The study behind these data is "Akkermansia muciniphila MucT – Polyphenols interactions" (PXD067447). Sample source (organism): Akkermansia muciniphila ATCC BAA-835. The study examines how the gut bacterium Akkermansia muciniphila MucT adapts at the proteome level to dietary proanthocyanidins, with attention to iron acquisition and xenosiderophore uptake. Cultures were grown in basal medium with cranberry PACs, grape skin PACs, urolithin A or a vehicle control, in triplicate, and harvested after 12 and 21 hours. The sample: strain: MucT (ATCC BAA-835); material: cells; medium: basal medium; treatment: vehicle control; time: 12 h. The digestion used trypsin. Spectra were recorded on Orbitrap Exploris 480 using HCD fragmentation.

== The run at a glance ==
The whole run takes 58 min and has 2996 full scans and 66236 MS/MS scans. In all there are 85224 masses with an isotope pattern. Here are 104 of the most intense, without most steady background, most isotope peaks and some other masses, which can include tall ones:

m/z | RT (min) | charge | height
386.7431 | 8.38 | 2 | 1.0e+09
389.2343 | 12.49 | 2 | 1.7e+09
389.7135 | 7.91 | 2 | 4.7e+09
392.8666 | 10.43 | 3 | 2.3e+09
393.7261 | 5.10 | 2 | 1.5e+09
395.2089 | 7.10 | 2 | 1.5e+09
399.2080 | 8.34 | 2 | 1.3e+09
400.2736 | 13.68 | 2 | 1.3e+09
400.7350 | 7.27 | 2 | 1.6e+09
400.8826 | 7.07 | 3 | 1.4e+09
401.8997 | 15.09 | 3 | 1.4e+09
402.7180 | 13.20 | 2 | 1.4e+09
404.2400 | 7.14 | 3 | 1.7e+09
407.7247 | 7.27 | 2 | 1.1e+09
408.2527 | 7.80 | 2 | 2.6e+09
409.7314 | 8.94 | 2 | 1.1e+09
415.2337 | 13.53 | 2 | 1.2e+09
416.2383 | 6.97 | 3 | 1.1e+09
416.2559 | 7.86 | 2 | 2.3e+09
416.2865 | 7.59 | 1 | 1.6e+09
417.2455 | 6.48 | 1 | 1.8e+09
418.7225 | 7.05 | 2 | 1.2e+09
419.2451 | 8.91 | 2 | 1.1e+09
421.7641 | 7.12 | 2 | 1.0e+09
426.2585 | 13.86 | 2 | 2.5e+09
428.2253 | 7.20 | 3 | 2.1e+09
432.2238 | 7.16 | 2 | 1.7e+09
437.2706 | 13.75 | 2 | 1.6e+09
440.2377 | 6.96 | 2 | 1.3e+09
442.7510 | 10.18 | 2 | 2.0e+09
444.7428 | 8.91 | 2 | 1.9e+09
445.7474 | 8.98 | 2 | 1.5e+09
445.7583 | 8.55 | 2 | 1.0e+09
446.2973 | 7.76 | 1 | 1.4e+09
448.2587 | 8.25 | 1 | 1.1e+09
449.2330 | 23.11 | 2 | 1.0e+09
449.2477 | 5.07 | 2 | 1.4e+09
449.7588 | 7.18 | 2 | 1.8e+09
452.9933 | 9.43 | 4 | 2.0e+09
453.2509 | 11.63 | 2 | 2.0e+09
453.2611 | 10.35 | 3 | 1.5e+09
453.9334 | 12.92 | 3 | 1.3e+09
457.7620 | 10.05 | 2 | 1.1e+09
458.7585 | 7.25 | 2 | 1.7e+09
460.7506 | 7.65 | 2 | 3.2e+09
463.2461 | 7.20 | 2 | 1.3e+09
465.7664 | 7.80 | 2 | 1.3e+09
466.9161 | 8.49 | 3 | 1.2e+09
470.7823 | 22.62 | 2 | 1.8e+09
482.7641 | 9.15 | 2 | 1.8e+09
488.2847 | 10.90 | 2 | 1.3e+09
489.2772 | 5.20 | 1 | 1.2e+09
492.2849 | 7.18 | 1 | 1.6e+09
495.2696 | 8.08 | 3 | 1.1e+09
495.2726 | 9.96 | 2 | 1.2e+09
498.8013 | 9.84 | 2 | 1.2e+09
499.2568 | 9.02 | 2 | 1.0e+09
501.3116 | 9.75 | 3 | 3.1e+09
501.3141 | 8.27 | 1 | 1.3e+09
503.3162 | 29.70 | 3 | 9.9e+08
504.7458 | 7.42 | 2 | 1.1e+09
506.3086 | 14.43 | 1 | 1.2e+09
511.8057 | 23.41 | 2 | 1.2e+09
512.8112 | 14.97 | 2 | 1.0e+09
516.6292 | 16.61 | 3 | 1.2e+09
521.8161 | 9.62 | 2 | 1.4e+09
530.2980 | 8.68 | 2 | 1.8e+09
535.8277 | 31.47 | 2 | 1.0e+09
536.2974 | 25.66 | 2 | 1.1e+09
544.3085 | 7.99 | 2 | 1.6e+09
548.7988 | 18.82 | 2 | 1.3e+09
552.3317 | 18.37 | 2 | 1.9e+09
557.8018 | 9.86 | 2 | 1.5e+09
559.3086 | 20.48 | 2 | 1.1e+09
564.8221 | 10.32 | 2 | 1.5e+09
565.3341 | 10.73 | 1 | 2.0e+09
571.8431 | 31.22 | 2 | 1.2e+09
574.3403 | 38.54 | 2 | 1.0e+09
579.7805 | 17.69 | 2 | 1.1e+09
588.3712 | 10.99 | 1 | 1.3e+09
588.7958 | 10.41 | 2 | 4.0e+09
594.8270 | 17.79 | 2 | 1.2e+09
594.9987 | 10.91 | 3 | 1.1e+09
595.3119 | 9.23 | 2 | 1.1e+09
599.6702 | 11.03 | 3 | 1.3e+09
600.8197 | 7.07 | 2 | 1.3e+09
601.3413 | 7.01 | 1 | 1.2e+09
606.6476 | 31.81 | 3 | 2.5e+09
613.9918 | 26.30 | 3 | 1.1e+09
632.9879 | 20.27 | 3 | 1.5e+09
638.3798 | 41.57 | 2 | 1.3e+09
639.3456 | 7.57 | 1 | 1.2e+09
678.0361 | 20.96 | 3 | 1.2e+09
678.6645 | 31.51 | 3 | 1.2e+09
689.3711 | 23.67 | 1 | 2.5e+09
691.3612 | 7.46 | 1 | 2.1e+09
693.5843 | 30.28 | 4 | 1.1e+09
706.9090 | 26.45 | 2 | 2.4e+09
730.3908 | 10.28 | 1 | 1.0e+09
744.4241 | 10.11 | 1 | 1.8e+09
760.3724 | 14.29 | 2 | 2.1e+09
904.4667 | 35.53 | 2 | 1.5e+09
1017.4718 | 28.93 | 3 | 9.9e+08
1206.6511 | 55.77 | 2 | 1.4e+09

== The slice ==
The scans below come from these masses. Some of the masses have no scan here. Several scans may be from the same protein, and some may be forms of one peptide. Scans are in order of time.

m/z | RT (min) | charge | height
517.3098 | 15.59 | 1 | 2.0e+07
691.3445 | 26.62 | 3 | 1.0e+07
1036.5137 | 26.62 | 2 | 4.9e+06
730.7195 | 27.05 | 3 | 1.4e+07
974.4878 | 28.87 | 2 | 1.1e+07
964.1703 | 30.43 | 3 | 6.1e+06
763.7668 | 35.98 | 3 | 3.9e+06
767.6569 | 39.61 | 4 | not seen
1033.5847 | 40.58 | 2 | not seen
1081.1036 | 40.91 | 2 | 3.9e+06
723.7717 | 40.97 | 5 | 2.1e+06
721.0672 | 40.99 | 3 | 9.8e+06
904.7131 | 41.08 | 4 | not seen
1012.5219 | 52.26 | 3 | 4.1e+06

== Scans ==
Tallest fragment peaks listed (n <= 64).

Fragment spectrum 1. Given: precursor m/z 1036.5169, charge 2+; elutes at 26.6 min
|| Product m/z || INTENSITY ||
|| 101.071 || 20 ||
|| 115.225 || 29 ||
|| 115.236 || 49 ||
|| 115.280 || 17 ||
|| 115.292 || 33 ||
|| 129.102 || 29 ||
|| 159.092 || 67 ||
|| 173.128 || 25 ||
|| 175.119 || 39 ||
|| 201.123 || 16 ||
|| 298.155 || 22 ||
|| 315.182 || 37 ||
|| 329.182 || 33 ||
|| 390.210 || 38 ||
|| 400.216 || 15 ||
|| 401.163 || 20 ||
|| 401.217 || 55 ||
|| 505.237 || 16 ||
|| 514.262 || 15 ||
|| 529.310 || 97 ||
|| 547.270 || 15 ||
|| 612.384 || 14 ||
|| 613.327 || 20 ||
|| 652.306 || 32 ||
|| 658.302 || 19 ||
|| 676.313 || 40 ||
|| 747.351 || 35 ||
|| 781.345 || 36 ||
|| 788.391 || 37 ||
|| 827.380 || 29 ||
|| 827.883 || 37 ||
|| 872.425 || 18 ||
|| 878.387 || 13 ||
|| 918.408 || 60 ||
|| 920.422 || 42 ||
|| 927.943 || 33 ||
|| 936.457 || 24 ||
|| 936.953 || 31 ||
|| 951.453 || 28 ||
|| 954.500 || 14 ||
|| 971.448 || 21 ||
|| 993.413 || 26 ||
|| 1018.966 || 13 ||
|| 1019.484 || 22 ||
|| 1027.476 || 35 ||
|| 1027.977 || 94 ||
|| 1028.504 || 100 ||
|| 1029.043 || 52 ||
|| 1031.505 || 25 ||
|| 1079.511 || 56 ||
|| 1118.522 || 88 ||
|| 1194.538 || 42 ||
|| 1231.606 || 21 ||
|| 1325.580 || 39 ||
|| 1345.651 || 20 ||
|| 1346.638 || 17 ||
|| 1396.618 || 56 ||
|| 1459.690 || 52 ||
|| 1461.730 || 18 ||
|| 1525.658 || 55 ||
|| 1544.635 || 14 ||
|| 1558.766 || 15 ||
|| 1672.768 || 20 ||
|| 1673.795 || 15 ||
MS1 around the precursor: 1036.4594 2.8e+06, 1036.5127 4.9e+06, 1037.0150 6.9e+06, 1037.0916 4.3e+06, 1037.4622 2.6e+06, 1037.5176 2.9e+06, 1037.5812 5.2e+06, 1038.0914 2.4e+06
Matched peaks:
m/z 175.119: y1+
m/z 390.210: y3+
m/z 505.237: y4+
m/z 652.306: y5+
m/z 781.345: y6+
m/z 918.408: y7+
m/z 1118.522: y9+
m/z 1231.606: y10+
m/z 1345.651: y11+
m/z 1459.690: y12+
m/z 1558.766: y13+
m/z 872.425: y15++
m/z 936.457: y16++
m/z 201.123: b2+
m/z 329.182: b3+
m/z 400.216: b4+
m/z 514.262: b5+
m/z 613.327: b6+
m/z 954.500: b9+
m/z 927.943: y16-NH3++
m/z 173.128: a2+
m/z 101.071: Q immonium
m/z 936.953: y16++ iso1
Potential peptides:
  TVQANVNNISLHEFDNTR (99%)
Source protein: Uncharacterized protein (Amuc_0520, B2UNY8)

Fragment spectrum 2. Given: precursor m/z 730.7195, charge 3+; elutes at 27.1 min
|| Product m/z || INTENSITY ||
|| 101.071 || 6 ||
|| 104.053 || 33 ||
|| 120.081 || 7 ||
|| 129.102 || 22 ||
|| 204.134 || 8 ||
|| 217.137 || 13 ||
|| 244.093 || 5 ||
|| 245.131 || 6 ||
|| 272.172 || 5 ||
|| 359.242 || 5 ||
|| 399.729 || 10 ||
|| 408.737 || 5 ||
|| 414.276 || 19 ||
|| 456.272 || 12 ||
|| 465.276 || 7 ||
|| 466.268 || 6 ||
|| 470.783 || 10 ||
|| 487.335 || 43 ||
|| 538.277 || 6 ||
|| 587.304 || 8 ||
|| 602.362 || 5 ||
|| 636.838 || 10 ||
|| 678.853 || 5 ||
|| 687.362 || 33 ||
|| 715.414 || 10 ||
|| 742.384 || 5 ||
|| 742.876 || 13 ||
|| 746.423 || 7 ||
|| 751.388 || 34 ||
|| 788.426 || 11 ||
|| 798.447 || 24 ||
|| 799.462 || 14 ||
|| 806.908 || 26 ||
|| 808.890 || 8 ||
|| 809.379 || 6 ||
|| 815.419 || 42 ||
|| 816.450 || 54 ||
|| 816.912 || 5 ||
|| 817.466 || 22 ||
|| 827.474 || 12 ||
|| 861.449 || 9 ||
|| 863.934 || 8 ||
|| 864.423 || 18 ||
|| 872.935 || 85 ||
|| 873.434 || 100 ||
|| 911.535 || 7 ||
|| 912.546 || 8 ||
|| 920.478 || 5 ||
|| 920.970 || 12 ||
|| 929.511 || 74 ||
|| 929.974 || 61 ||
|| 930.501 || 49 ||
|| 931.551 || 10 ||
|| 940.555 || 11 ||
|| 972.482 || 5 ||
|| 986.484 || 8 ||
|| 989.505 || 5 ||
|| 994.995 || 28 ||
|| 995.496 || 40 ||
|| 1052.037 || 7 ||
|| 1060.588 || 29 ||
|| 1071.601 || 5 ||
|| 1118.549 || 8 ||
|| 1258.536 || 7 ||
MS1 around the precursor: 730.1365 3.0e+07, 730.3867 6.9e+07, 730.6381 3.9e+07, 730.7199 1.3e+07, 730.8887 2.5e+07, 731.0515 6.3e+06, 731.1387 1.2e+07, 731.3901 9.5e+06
Matched peaks:
m/z 204.134: y2+
m/z 414.276: y4+
m/z 746.423: y7+
m/z 861.449: y8+
m/z 989.505: y9+
m/z 1118.549: y10+
m/z 827.474: b8+
m/z 940.555: b9+
m/z 470.783: b9++
m/z 1071.601: b10+
m/z 129.102: y1-H2O+
m/z 972.482: y9-NH3+
m/z 101.071: Q immonium
m/z 104.053: M immonium
m/z 120.081: F immonium
Potential peptides:
  LKRGDASVLMEQDGFQPLGK isolated at M+1 (90%)
Source protein: Uncharacterized protein (Amuc_0520, B2UNY8)

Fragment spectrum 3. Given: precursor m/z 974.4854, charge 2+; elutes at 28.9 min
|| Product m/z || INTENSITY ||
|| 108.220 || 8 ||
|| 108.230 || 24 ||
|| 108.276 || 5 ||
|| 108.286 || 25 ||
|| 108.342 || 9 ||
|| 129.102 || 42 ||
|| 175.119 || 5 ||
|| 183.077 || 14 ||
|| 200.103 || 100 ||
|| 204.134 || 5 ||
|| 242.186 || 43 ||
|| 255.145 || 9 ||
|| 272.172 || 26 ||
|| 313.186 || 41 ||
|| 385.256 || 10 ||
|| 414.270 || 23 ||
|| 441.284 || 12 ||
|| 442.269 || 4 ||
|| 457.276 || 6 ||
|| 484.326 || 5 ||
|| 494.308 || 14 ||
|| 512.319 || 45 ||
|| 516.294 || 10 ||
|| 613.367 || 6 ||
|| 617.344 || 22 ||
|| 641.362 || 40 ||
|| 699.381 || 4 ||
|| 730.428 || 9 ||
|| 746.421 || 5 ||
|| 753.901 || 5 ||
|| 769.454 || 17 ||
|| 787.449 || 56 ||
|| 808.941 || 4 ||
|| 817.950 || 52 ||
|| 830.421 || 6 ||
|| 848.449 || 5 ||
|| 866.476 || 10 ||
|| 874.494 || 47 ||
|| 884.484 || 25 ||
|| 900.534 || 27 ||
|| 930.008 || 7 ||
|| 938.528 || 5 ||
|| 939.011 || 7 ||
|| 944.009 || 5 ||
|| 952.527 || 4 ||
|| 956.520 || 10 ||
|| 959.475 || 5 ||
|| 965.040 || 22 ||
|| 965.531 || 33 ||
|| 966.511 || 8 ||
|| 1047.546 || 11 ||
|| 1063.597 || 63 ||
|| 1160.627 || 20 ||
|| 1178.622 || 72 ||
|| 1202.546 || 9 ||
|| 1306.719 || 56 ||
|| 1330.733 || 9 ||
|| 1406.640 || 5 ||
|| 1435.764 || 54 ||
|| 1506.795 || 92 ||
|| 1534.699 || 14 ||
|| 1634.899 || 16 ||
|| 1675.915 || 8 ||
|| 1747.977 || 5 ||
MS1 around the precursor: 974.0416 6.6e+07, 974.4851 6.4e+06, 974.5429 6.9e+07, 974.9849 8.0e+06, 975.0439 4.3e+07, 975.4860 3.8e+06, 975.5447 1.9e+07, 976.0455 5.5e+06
Matched peaks:
m/z 204.134: y2+
m/z 414.270: y4+
m/z 746.421: y7+
m/z 699.381: b7+
m/z 830.421: b8+
m/z 959.475: b9+
m/z 1202.546: b11+
m/z 1406.640: b13+
m/z 1534.699: b14+
m/z 129.102: y1-H2O+
Potential peptides:
  RGDASVLMEQDGFQPLGK (90%)
Source protein: Uncharacterized protein (Amuc_0520, B2UNY8)
Probable co-eluting peptide: AQLKAEKDYIGLTMLPR, 2+, precursor 974.04. Ions: y1+ 175.119, b2+ 200.103, y2+ 272.172, b3+ 313.186, y3+ 385.256, b4+ 441.284, b5+ 512.319, y4+ 516.294, y5+ 617.344, b6+ 641.362, y6+ 730.428, b7+ 769.454, y7+ 787.449, b8+ 884.484, y8+ 900.534, b9+ 1047.546, y9+ 1063.597, b10+ 1160.627, y10+ 1178.622, y11+ 1306.719, b12+ 1330.733, y12+ 1435.764, y13+ 1506.795, y14+ 1634.899, b15+ 1675.915, y15+ 1747.977

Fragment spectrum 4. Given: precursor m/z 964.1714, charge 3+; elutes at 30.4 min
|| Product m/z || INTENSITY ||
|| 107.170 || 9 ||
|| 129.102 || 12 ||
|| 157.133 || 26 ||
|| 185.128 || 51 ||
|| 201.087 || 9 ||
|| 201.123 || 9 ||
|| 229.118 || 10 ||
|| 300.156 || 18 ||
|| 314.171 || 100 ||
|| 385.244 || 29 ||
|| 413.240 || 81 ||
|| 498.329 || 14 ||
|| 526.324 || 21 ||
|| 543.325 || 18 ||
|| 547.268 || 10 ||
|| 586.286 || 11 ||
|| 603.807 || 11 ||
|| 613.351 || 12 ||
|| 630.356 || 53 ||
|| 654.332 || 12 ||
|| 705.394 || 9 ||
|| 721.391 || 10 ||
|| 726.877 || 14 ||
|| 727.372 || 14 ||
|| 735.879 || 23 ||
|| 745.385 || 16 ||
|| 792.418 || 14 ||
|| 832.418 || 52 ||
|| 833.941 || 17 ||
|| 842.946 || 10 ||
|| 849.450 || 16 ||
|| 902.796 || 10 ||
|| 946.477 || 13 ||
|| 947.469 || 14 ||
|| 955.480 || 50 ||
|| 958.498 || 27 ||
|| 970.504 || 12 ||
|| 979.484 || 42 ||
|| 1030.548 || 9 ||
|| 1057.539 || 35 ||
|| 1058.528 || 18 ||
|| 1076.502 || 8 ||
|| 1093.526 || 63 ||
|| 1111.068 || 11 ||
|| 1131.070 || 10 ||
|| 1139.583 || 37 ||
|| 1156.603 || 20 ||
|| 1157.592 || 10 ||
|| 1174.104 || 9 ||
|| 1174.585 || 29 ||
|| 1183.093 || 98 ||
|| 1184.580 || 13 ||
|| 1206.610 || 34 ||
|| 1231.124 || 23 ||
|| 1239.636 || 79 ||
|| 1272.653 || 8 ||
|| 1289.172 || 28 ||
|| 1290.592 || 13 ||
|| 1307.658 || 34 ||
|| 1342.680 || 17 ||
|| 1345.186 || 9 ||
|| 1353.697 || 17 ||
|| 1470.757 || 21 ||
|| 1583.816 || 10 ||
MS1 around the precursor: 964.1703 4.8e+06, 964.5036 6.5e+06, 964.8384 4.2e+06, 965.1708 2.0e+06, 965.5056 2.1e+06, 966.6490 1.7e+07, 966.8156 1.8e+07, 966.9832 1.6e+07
Matched peaks:
m/z 543.325: y5+
m/z 630.356: y6+
m/z 745.385: y7+
m/z 832.418: y8+
m/z 979.484: y9+
m/z 1093.526: y10+
m/z 547.268: y10++
m/z 1206.610: y11+
m/z 603.807: y11++
m/z 1307.658: y12+
m/z 654.332: y12++
m/z 1111.068: y21++
m/z 1139.583: y22++
m/z 1183.093: y23++
m/z 1239.636: y24++
m/z 1289.172: y25++
m/z 1353.697: y26++
m/z 902.796: y26+++
m/z 185.128: b2+
m/z 314.171: b3+
m/z 413.240: b4+
m/z 526.324: b5+
m/z 613.351: b6+
m/z 1470.757: b15+
m/z 735.879: b15++
m/z 1583.816: b16+
m/z 792.418: b16++
m/z 842.946: b17++
m/z 1131.070: b22++
m/z 1174.585: b23++
m/z 129.102: y1-H2O+
m/z 727.372: y7-H2O+
m/z 1076.502: y10-NH3+
m/z 1231.124: y24-NH3++
m/z 1345.186: y26-NH3++
m/z 726.877: b15-H2O++
m/z 833.941: b17-H2O++
m/z 157.133: a2+
m/z 385.244: a4+
m/z 498.329: a5+
m/z 958.498: p-NH3+++
m/z 201.087: internal-AE
m/z 201.123: internal-IS
m/z 229.118: internal-EV
m/z 300.156: internal-AEV
Potential peptides:
  LAEVISGGLRDGTNSLTLNFSDSPNGKK (99%)
Source protein: Uncharacterized protein (Amuc_0520, B2UNY8)

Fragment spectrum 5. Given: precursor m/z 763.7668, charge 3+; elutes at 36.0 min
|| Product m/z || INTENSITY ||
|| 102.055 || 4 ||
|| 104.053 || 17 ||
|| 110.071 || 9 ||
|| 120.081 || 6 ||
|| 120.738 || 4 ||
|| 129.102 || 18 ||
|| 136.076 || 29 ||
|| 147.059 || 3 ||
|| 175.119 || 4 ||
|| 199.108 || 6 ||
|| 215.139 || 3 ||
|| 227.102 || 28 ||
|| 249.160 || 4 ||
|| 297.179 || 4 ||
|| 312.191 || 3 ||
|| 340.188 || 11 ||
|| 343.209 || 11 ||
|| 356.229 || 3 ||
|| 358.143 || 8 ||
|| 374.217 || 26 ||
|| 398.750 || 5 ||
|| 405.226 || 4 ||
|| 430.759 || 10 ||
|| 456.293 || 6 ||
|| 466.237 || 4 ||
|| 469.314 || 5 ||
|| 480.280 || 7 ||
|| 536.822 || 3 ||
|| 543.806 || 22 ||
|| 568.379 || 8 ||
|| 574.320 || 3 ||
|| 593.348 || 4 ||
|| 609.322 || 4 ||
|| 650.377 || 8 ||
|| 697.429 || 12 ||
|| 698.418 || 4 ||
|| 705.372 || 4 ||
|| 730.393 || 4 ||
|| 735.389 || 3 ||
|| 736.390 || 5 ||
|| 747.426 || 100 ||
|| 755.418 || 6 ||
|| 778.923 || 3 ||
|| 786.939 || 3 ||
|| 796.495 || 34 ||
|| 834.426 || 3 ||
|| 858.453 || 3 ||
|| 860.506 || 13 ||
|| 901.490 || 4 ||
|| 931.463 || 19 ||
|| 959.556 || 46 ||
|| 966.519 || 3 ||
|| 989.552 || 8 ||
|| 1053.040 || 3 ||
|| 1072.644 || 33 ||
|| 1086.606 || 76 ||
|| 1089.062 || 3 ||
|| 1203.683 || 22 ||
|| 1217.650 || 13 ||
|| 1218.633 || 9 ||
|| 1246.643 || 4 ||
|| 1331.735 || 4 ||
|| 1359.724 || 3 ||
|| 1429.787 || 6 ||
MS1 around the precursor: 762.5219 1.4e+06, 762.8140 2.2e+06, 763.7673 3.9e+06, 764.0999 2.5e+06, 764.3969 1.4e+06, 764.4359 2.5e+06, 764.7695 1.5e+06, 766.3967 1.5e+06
Matched peaks:
m/z 175.119: y1+
m/z 343.209: y3+
m/z 456.293: y4+
m/z 593.348: y5+
m/z 297.179: y5++
m/z 650.377: y6+
m/z 747.426: y7+
m/z 374.217: y7++
m/z 860.506: y8+
m/z 430.759: y8++
m/z 989.552: y9+
m/z 1086.606: y10+
m/z 543.806: y10++
m/z 1217.650: y11+
m/z 609.322: y11++
m/z 356.229: b4+
m/z 469.314: b5+
m/z 568.379: b6+
m/z 697.429: b7+
m/z 796.495: b8+
m/z 398.750: b8++
m/z 959.556: b9+
m/z 480.280: b9++
m/z 1072.644: b10+
m/z 536.822: b10++
m/z 1203.683: b11+
m/z 1429.787: b13+
m/z 730.393: y7-NH3+
m/z 120.081: b3-H2O++
m/z 199.108: internal-PE-CO
m/z 227.102: internal-PE
m/z 340.188: internal-PEI
m/z 358.143: internal-MPE
m/z 405.226: internal-IPGH
m/z 102.055: E immonium
m/z 104.053: M immonium
m/z 110.071: H immonium
m/z 136.076: Y immonium
Potential peptides:
  KGAVLVEVYIMPEIPGHLPAR (99%)
Source protein: Uncharacterized protein (Amuc_0520, B2UNY8)

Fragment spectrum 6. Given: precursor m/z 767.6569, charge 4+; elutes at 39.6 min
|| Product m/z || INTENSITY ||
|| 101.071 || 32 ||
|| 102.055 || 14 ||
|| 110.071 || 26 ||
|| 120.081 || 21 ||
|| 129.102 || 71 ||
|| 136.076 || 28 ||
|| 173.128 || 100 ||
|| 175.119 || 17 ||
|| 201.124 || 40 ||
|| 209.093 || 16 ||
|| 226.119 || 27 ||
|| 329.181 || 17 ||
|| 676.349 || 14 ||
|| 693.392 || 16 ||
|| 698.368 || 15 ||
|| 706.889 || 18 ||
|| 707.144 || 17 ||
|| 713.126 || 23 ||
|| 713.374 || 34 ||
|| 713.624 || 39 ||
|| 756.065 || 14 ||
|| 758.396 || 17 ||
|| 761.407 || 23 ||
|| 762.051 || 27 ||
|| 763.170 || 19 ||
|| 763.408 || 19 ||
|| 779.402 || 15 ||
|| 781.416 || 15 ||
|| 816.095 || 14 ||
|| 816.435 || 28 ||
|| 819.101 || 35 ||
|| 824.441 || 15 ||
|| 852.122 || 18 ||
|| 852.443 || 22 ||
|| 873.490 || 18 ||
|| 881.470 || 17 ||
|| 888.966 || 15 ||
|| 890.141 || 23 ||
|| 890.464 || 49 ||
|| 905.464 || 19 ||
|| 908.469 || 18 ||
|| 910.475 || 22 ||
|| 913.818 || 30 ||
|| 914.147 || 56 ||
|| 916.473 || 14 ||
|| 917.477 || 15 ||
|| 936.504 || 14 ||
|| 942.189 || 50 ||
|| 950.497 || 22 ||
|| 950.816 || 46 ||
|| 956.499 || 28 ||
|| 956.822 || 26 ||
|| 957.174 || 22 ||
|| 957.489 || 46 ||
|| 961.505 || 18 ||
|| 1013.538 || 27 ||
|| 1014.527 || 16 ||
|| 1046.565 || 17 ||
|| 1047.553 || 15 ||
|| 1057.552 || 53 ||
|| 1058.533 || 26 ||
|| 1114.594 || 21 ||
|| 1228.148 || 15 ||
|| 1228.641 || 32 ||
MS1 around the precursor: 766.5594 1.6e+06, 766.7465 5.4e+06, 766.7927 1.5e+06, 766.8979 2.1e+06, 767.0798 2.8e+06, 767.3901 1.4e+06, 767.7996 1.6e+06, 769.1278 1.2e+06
Compared with scan 1, this peptide measures about 995.58 Da heavier. Shared peaks include that scan's b2+, b3+ and y1+.
Matched peaks:
m/z 175.119: y1+
m/z 693.392: y13++
m/z 824.441: y15++
m/z 888.966: y16++
m/z 957.489: y17++
m/z 676.349: y18+++
m/z 1057.552: y19++
m/z 1228.148: y22++
m/z 819.101: y22+++
m/z 852.122: y23+++
m/z 890.141: y24+++
m/z 913.818: y25+++
m/z 956.499: y26+++
m/z 201.124: b2+
m/z 329.181: b3+
m/z 908.469: b25+++
m/z 936.504: b9-H2O+
m/z 173.128: a2+
m/z 763.408: p-NH3++++
m/z 101.071: Q immonium
m/z 102.055: E immonium
m/z 110.071: H immonium
m/z 120.081: F immonium
m/z 914.147: y25+++ iso1
m/z 1228.641: y22++ iso1
Potential peptides:
  TVQANVNNISLHEFDNTRLAEVISGGLR (90%)
Source protein: Uncharacterized protein (Amuc_0520, B2UNY8)

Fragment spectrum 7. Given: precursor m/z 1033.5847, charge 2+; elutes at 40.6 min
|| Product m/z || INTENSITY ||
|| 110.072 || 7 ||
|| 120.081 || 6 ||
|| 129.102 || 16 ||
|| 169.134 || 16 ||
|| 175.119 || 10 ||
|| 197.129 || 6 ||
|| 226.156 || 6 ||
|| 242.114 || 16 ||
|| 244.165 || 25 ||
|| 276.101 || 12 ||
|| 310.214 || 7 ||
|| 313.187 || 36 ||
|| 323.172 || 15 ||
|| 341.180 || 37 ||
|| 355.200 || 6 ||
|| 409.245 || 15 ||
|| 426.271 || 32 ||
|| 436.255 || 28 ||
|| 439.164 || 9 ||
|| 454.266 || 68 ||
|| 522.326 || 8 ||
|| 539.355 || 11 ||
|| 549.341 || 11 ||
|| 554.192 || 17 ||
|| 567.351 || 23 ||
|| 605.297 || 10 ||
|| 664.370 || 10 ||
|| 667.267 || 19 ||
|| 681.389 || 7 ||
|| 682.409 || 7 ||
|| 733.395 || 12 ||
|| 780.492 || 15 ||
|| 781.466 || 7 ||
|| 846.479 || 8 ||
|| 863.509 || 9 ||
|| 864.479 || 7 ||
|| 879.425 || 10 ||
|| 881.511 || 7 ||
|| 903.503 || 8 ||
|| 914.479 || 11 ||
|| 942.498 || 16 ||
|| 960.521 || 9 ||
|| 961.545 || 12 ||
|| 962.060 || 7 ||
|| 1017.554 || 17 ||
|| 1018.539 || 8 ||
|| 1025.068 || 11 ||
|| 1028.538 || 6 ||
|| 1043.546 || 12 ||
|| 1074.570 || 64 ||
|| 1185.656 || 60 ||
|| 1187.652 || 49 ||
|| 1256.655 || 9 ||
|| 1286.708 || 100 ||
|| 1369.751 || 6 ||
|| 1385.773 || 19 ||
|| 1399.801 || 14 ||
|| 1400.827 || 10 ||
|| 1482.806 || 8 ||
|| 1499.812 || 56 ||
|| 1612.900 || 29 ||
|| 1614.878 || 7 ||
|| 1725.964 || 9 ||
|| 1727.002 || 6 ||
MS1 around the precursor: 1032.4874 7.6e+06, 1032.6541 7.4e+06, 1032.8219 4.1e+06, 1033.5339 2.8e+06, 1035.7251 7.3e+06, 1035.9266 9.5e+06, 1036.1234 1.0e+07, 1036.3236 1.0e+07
Matched peaks:
m/z 244.165: y2+
m/z 605.297: y5+
m/z 733.395: y6+
m/z 846.479: y7+
m/z 1185.656: y10+
m/z 1286.708: y11+
m/z 1385.773: y12+
m/z 1499.812: y13+
m/z 1612.900: y14+
m/z 1725.964: y15+
m/z 863.509: y15++
m/z 961.545: y17++
m/z 242.114: b3+
m/z 341.180: b4+
m/z 454.266: b5+
m/z 567.351: b6+
m/z 681.389: b7+
m/z 881.511: b9+
m/z 960.521: b18++
m/z 129.102: y1-H2O+
m/z 226.156: y2-H2O+
m/z 355.200: y3-H2O+
m/z 1482.806: y13-NH3+
m/z 323.172: b4-H2O+
m/z 436.255: b5-H2O+
m/z 549.341: b6-H2O+
m/z 664.370: b7-NH3+
m/z 864.479: b9-NH3+
m/z 903.503: b17-NH3++
m/z 313.187: a4+
m/z 426.271: a5+
m/z 539.355: a6+
m/z 1025.068: p-NH3++
m/z 169.134: internal-PV-CO
m/z 197.129: internal-PV
m/z 310.214: internal-PVL
Potential peptides:
  SGPVLINVTPELLKTMEPK (99%)
Source protein: Uncharacterized protein (Amuc_0520, B2UNY8)

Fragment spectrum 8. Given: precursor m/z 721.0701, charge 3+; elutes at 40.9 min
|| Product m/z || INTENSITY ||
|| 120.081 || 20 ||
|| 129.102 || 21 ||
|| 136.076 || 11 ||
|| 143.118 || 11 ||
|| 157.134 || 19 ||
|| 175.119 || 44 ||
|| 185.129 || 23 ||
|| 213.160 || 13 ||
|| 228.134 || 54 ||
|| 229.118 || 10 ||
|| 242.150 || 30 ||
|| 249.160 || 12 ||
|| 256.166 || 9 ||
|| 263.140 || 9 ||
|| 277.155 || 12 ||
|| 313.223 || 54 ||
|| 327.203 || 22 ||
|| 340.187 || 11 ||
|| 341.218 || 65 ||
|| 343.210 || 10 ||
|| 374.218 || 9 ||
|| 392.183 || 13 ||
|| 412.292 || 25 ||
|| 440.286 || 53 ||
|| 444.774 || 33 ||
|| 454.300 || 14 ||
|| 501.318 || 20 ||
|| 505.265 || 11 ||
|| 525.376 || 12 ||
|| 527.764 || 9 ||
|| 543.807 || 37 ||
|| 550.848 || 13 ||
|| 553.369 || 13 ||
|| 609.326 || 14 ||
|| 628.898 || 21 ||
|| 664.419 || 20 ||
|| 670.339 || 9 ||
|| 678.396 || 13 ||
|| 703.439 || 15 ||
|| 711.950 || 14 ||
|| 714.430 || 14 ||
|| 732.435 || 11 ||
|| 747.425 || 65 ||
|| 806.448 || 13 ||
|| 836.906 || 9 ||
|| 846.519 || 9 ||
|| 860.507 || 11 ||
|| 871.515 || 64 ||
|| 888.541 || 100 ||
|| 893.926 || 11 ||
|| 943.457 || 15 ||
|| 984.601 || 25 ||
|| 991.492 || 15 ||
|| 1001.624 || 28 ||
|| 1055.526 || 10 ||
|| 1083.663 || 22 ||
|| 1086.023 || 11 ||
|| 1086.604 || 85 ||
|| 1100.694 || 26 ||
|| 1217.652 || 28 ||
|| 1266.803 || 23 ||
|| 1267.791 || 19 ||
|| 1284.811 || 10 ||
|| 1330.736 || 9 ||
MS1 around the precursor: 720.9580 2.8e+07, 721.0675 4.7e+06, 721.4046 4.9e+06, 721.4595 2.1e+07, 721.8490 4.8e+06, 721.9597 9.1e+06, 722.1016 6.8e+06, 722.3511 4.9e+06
Compared with scan 5, this peptide measures about 128.09 Da lighter. Recurring here: that scan's y3+, y7+, y7++, y8+, y10+, y10++, y11+ and y11++. Moved by the same mass: scan 5's b4+ to 228.134 (b3+ here), b5+ to 341.218 (b4+ here), b6+ to 440.286 (b5+ here).
Matched peaks:
m/z 175.119: y1+
m/z 343.210: y3+
m/z 747.425: y7+
m/z 374.218: y7++
m/z 860.507: y8+
m/z 1086.604: y10+
m/z 543.807: y10++
m/z 1217.652: y11+
m/z 609.326: y11++
m/z 1330.736: y12+
m/z 228.134: b3+
m/z 341.218: b4+
m/z 440.286: b5+
m/z 313.223: a4+
m/z 412.292: a5+
m/z 340.187: internal-PEI
m/z 392.183: internal-EVY
m/z 505.265: internal-EVYI
m/z 136.076: Y immonium
Potential peptides:
  GAVLVEVYIMPEIPGHLPAR (99%)
Source protein: Uncharacterized protein (Amuc_0520, B2UNY8)
Probable co-eluting peptide: LAGVVLPLFSLRR, 2+, precursor 720.96. Ions: b2+ 185.129, b3+ 242.150, b6+ 553.369, y7+ 888.541, y8+ 1001.624, y9+ 1100.694

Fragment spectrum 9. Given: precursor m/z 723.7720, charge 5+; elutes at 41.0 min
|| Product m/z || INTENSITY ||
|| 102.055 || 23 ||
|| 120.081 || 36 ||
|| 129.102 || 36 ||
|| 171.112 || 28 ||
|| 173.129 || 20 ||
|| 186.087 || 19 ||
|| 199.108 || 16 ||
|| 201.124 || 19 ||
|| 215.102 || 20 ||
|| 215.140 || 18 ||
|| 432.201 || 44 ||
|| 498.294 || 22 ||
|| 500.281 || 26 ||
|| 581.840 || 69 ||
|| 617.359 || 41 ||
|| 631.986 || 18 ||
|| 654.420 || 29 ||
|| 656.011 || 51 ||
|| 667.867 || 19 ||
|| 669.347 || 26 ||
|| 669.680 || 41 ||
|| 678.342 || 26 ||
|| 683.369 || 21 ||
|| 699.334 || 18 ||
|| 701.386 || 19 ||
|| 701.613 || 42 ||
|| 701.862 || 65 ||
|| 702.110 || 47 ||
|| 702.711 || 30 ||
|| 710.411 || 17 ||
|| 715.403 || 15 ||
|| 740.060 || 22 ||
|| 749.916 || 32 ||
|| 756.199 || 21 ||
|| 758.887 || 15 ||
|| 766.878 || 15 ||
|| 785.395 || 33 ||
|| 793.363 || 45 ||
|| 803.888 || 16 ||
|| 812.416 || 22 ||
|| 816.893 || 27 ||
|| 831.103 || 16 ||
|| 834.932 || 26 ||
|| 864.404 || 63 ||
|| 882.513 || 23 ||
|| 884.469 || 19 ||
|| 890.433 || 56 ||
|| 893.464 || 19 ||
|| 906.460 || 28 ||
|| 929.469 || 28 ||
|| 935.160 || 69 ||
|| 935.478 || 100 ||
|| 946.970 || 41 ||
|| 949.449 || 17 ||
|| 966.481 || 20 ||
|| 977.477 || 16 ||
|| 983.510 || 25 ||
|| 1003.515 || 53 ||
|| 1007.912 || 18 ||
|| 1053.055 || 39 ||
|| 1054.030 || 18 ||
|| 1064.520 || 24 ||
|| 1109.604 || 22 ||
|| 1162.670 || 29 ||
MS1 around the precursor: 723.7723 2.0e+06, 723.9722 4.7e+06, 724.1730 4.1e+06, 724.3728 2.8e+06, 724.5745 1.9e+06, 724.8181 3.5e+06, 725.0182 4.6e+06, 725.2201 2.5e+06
Matched peaks:
m/z 966.481: y7+
m/z 816.893: y13++
m/z 890.433: y14++
m/z 946.970: y15++
m/z 1003.515: y16++
m/z 669.347: y16+++
m/z 1053.055: y17++
m/z 1109.604: y18++
m/z 740.060: y18+++
m/z 935.160: y24+++
m/z 215.102: b2+
m/z 498.294: b5+
m/z 683.369: b7+
m/z 812.416: b8+
m/z 949.449: y7-NH3+
m/z 102.055: E immonium
m/z 120.081: F immonium
m/z 669.680: y16+++ iso1
Potential peptides:
  VDLGLGQEPTDSNALVLLFTHENGKWKYDQAR (90%)
Source protein: Uncharacterized protein (Amuc_0520, B2UNY8)
Probable co-eluting peptide: TKLPTIPGQVASIADFVPGCR, 3+, precursor 724.06. Ions: y4+ 432.201, b6+ 654.420, y6+ 678.342, y7+ 793.363, y8+ 864.404, y10+ 1064.520

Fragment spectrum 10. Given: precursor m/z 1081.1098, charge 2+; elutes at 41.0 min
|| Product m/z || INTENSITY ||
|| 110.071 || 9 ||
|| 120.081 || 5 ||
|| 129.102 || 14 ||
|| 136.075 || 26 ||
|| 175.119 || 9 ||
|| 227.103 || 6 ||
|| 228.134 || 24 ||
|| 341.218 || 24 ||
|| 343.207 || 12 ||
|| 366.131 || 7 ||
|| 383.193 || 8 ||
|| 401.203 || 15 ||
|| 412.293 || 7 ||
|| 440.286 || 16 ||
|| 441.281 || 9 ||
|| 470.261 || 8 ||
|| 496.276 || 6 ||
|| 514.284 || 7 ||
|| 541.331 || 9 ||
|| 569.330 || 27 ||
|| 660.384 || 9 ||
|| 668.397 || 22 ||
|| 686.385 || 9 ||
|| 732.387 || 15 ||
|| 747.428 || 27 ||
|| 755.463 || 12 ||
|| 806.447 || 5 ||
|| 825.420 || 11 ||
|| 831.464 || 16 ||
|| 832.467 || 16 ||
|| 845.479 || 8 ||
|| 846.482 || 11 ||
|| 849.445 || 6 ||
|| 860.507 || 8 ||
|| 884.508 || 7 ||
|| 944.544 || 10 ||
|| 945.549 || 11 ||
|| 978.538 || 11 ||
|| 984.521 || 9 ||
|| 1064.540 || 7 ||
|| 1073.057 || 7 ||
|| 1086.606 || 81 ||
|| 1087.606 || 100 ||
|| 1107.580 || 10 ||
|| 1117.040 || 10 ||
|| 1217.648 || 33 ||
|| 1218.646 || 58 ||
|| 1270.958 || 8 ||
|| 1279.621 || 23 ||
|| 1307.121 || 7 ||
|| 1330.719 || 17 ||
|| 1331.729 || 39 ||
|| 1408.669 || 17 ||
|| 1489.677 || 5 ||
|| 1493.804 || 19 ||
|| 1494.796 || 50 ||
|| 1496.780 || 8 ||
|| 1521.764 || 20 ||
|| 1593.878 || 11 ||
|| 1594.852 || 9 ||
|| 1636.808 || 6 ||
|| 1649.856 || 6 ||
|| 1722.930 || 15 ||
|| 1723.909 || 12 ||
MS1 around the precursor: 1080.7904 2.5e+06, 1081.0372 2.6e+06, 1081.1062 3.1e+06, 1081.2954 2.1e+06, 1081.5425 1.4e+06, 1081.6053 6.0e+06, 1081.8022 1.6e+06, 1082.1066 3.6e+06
Same neutral mass as scan 8, at another charge and at about the same time. Shared peaks include that scan's b5+, y1+, y3+, y7+, y8+, y10+, y11+ and y12+.
Matched peaks:
m/z 175.119: y1+
m/z 343.207: y3+
m/z 747.428: y7+
m/z 860.507: y8+
m/z 1086.606: y10+
m/z 1217.648: y11+
m/z 1330.719: y12+
m/z 1493.804: y13+
m/z 228.134: b3+
m/z 341.218: b4+
m/z 440.286: b5+
m/z 569.330: b6+
m/z 668.397: b7+
m/z 831.464: b8+
m/z 944.544: b9+
m/z 412.293: a5+
m/z 541.331: a6+
m/z 110.071: H immonium
m/z 136.075: Y immonium
m/z 832.467: b8+ iso1
m/z 945.549: b9+ iso1
m/z 1087.606: y10+ iso1
Potential peptides:
  GAVLVEVYIMPEIPGHLPAR (90%)
Source protein: Uncharacterized protein (Amuc_0520, B2UNY8)

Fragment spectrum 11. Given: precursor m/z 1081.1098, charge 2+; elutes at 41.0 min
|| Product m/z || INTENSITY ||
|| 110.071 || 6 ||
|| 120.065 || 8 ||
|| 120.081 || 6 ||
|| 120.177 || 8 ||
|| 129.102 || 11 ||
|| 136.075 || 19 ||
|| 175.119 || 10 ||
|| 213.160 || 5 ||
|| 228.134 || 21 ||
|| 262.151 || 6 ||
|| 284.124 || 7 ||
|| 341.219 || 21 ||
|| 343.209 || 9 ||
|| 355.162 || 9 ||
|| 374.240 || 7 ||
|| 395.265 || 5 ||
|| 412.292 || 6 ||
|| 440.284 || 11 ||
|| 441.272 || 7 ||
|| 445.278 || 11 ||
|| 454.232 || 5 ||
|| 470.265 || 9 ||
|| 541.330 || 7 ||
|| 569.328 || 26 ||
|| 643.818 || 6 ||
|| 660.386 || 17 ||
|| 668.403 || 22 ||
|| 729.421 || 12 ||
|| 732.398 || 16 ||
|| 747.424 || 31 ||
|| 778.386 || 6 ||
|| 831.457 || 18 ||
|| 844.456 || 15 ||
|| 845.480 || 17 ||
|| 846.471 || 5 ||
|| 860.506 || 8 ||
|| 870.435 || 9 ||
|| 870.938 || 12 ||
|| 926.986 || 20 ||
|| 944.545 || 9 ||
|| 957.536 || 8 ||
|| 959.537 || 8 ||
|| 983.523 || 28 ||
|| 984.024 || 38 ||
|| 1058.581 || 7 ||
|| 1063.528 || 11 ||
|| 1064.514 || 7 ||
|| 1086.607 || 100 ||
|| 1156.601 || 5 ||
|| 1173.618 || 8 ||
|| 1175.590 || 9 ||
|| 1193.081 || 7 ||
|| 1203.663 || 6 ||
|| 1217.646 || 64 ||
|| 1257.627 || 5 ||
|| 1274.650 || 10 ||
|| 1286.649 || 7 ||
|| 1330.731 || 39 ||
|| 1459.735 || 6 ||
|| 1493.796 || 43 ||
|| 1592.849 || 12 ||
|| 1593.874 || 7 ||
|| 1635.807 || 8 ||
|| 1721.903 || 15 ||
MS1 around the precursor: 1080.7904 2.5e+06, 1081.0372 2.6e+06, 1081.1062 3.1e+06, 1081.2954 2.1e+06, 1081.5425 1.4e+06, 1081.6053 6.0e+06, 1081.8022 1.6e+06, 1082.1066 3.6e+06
The same precursor as scan 10 and at about the same time. Recurring here: scan 10's y1+, y3+, y7+, y8+, y10+, y11+, y12+ and y13+.
Matched peaks:
m/z 175.119: y1+
m/z 343.209: y3+
m/z 747.424: y7+
m/z 860.506: y8+
m/z 1086.607: y10+
m/z 1217.646: y11+
m/z 1330.731: y12+
m/z 1493.796: y13+
m/z 1592.849: y14+
m/z 1721.903: y15+
m/z 228.134: b3+
m/z 341.219: b4+
m/z 440.284: b5+
m/z 569.328: b6+
m/z 668.403: b7+
m/z 831.457: b8+
m/z 944.545: b9+
m/z 844.456: b16-H2O++
m/z 412.292: a5+
m/z 541.330: a6+
m/z 213.160: internal-VL
m/z 441.272: internal-VLVE
m/z 110.071: H immonium
m/z 136.075: Y immonium
Potential peptides:
  GAVLVEVYIMPEIPGHLPAR (90%)
Source protein: Uncharacterized protein (Amuc_0520, B2UNY8)

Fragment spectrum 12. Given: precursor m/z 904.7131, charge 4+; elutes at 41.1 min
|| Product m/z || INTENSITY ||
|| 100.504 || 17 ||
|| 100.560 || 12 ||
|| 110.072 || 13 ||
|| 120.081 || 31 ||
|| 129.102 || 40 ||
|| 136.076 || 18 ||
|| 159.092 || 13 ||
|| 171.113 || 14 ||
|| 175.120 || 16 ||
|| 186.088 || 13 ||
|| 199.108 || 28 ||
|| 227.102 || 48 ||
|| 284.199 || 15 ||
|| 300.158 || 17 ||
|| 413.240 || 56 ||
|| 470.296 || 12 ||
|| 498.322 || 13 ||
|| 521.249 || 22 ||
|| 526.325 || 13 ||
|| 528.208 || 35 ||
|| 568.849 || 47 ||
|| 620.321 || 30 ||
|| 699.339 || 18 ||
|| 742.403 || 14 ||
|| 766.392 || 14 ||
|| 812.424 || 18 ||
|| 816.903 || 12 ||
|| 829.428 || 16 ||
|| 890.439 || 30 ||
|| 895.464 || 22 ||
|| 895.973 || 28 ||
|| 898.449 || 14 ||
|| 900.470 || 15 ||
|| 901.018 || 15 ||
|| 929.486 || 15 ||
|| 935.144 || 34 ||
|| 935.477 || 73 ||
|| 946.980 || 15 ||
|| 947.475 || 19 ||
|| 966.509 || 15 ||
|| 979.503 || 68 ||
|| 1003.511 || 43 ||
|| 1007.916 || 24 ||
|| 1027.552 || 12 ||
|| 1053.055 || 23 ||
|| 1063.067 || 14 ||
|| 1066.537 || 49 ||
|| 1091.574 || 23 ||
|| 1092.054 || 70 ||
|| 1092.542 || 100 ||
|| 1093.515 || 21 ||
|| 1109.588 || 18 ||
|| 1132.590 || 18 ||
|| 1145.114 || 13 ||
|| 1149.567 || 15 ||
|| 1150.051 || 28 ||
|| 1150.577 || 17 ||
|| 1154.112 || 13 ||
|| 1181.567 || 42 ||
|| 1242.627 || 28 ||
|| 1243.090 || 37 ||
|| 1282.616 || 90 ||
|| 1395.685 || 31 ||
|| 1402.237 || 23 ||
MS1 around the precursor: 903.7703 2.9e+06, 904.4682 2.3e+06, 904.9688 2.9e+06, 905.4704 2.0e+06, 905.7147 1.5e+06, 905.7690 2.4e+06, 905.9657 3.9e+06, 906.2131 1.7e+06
Matched peaks:
m/z 175.120: y1+
m/z 816.903: y13++
m/z 890.439: y14++
m/z 946.980: y15++
m/z 1003.511: y16++
m/z 1053.055: y17++
m/z 1109.588: y18++
m/z 1145.114: y19++
m/z 1402.237: y24++
m/z 935.144: y24+++
m/z 812.424: b8+
m/z 110.072: H immonium
m/z 120.081: F immonium
m/z 136.076: Y immonium
m/z 159.092: W immonium
m/z 935.477: y24+++ iso1
m/z 947.475: y15++ iso1
Potential peptides:
  VDLGLGQEPTDSNALVLLFTHENGKWKYDQAR isolated at M+1 (90%)
Source protein: Uncharacterized protein (Amuc_0520, B2UNY8)

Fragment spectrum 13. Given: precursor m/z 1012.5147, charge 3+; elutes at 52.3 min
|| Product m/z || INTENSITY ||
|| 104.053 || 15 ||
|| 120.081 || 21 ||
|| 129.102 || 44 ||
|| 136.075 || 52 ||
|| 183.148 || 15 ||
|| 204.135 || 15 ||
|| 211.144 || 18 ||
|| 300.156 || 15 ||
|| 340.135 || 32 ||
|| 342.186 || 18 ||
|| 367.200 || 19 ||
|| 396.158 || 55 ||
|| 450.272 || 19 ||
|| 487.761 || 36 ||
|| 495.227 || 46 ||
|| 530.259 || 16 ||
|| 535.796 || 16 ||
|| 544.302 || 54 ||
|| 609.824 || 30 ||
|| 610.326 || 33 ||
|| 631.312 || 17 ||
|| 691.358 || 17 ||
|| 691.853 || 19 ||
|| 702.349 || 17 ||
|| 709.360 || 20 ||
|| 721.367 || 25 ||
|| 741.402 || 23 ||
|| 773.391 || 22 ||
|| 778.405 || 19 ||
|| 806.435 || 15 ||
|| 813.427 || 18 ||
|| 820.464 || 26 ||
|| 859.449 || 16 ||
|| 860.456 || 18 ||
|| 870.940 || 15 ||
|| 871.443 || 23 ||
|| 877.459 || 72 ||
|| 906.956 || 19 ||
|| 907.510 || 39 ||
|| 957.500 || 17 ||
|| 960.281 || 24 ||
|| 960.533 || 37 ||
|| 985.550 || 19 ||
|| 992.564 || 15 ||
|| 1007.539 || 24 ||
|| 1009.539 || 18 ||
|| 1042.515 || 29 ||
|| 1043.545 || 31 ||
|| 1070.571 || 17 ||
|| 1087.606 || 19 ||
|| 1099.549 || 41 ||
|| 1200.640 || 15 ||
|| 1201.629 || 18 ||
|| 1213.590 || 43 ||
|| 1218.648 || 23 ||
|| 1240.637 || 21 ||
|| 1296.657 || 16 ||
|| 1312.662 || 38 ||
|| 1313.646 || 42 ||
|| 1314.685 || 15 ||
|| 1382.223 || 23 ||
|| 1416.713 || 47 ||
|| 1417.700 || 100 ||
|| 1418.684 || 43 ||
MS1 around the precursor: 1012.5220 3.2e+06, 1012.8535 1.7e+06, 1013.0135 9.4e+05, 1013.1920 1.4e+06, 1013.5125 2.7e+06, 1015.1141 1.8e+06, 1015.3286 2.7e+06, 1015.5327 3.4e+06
Matched peaks:
m/z 204.135: y2+
m/z 367.200: y3+
m/z 530.259: y4+
m/z 631.312: y5+
m/z 702.349: y6+
m/z 773.391: y7+
m/z 1042.515: y10+
m/z 1099.549: y11+
m/z 1213.590: y12+
m/z 1312.662: y13+
m/z 778.405: y16++
m/z 806.435: b8+
m/z 877.459: b9+
m/z 1087.606: b11+
m/z 1218.648: b12+
m/z 129.102: y1-H2O+
m/z 340.135: b3-NH3+
m/z 859.449: b9-H2O+
m/z 957.500: b10-NH3+
m/z 1070.571: b11-NH3+
m/z 1200.640: b12-H2O+
m/z 1201.629: b12-NH3+
m/z 342.186: internal-PLM
m/z 450.272: internal-PPALA
m/z 104.053: M immonium
m/z 136.075: Y immonium
Potential peptides:
  QPMAPPALAPLMYVGSVVNGPTAAATYYGK (99%)
Source protein: Uncharacterized protein (Amuc_0520, B2UNY8)

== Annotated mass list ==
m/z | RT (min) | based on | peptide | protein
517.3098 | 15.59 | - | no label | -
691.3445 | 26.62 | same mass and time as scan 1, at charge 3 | TVQANVNNISLHEFDNTR | Uncharacterized protein (B2UNY8)
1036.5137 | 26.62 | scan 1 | TVQANVNNISLHEFDNTR | Uncharacterized protein (B2UNY8)
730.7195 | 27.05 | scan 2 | LKRGDASVLMEQDGFQPLGK isolated at M+1 | Uncharacterized protein (B2UNY8)
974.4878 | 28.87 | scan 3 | RGDASVLMEQDGFQPLGK | Uncharacterized protein (B2UNY8)
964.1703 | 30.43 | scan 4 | LAEVISGGLRDGTNSLTLNFSDSPNGKK | Uncharacterized protein (B2UNY8)
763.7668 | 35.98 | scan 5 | KGAVLVEVYIMPEIPGHLPAR | Uncharacterized protein (B2UNY8)
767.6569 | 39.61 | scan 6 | TVQANVNNISLHEFDNTRLAEVISGGLR | Uncharacterized protein (B2UNY8)
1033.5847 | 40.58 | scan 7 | SGPVLINVTPELLKTMEPK | Uncharacterized protein (B2UNY8)
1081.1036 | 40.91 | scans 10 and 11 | GAVLVEVYIMPEIPGHLPAR | Uncharacterized protein (B2UNY8)
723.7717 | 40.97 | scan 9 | VDLGLGQEPTDSNALVLLFTHENGKWKYDQAR | Uncharacterized protein (B2UNY8)
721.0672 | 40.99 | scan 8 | GAVLVEVYIMPEIPGHLPAR | Uncharacterized protein (B2UNY8)
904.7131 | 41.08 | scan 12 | VDLGLGQEPTDSNALVLLFTHENGKWKYDQAR isolated at M+1 | Uncharacterized protein (B2UNY8)
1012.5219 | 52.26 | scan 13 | QPMAPPALAPLMYVGSVVNGPTAAATYYGK | Uncharacterized protein (B2UNY8)

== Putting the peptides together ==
- Scans 1, 2, 3, 4, 5, 6, 7, 8, 9, 10, 11, 12 and 13: 10 peptides of Uncharacterized protein (Amuc_0520, B2UNY8). These scans cover residues 84-145, 159-178, 203-268 and 282-300 of its 310 residues.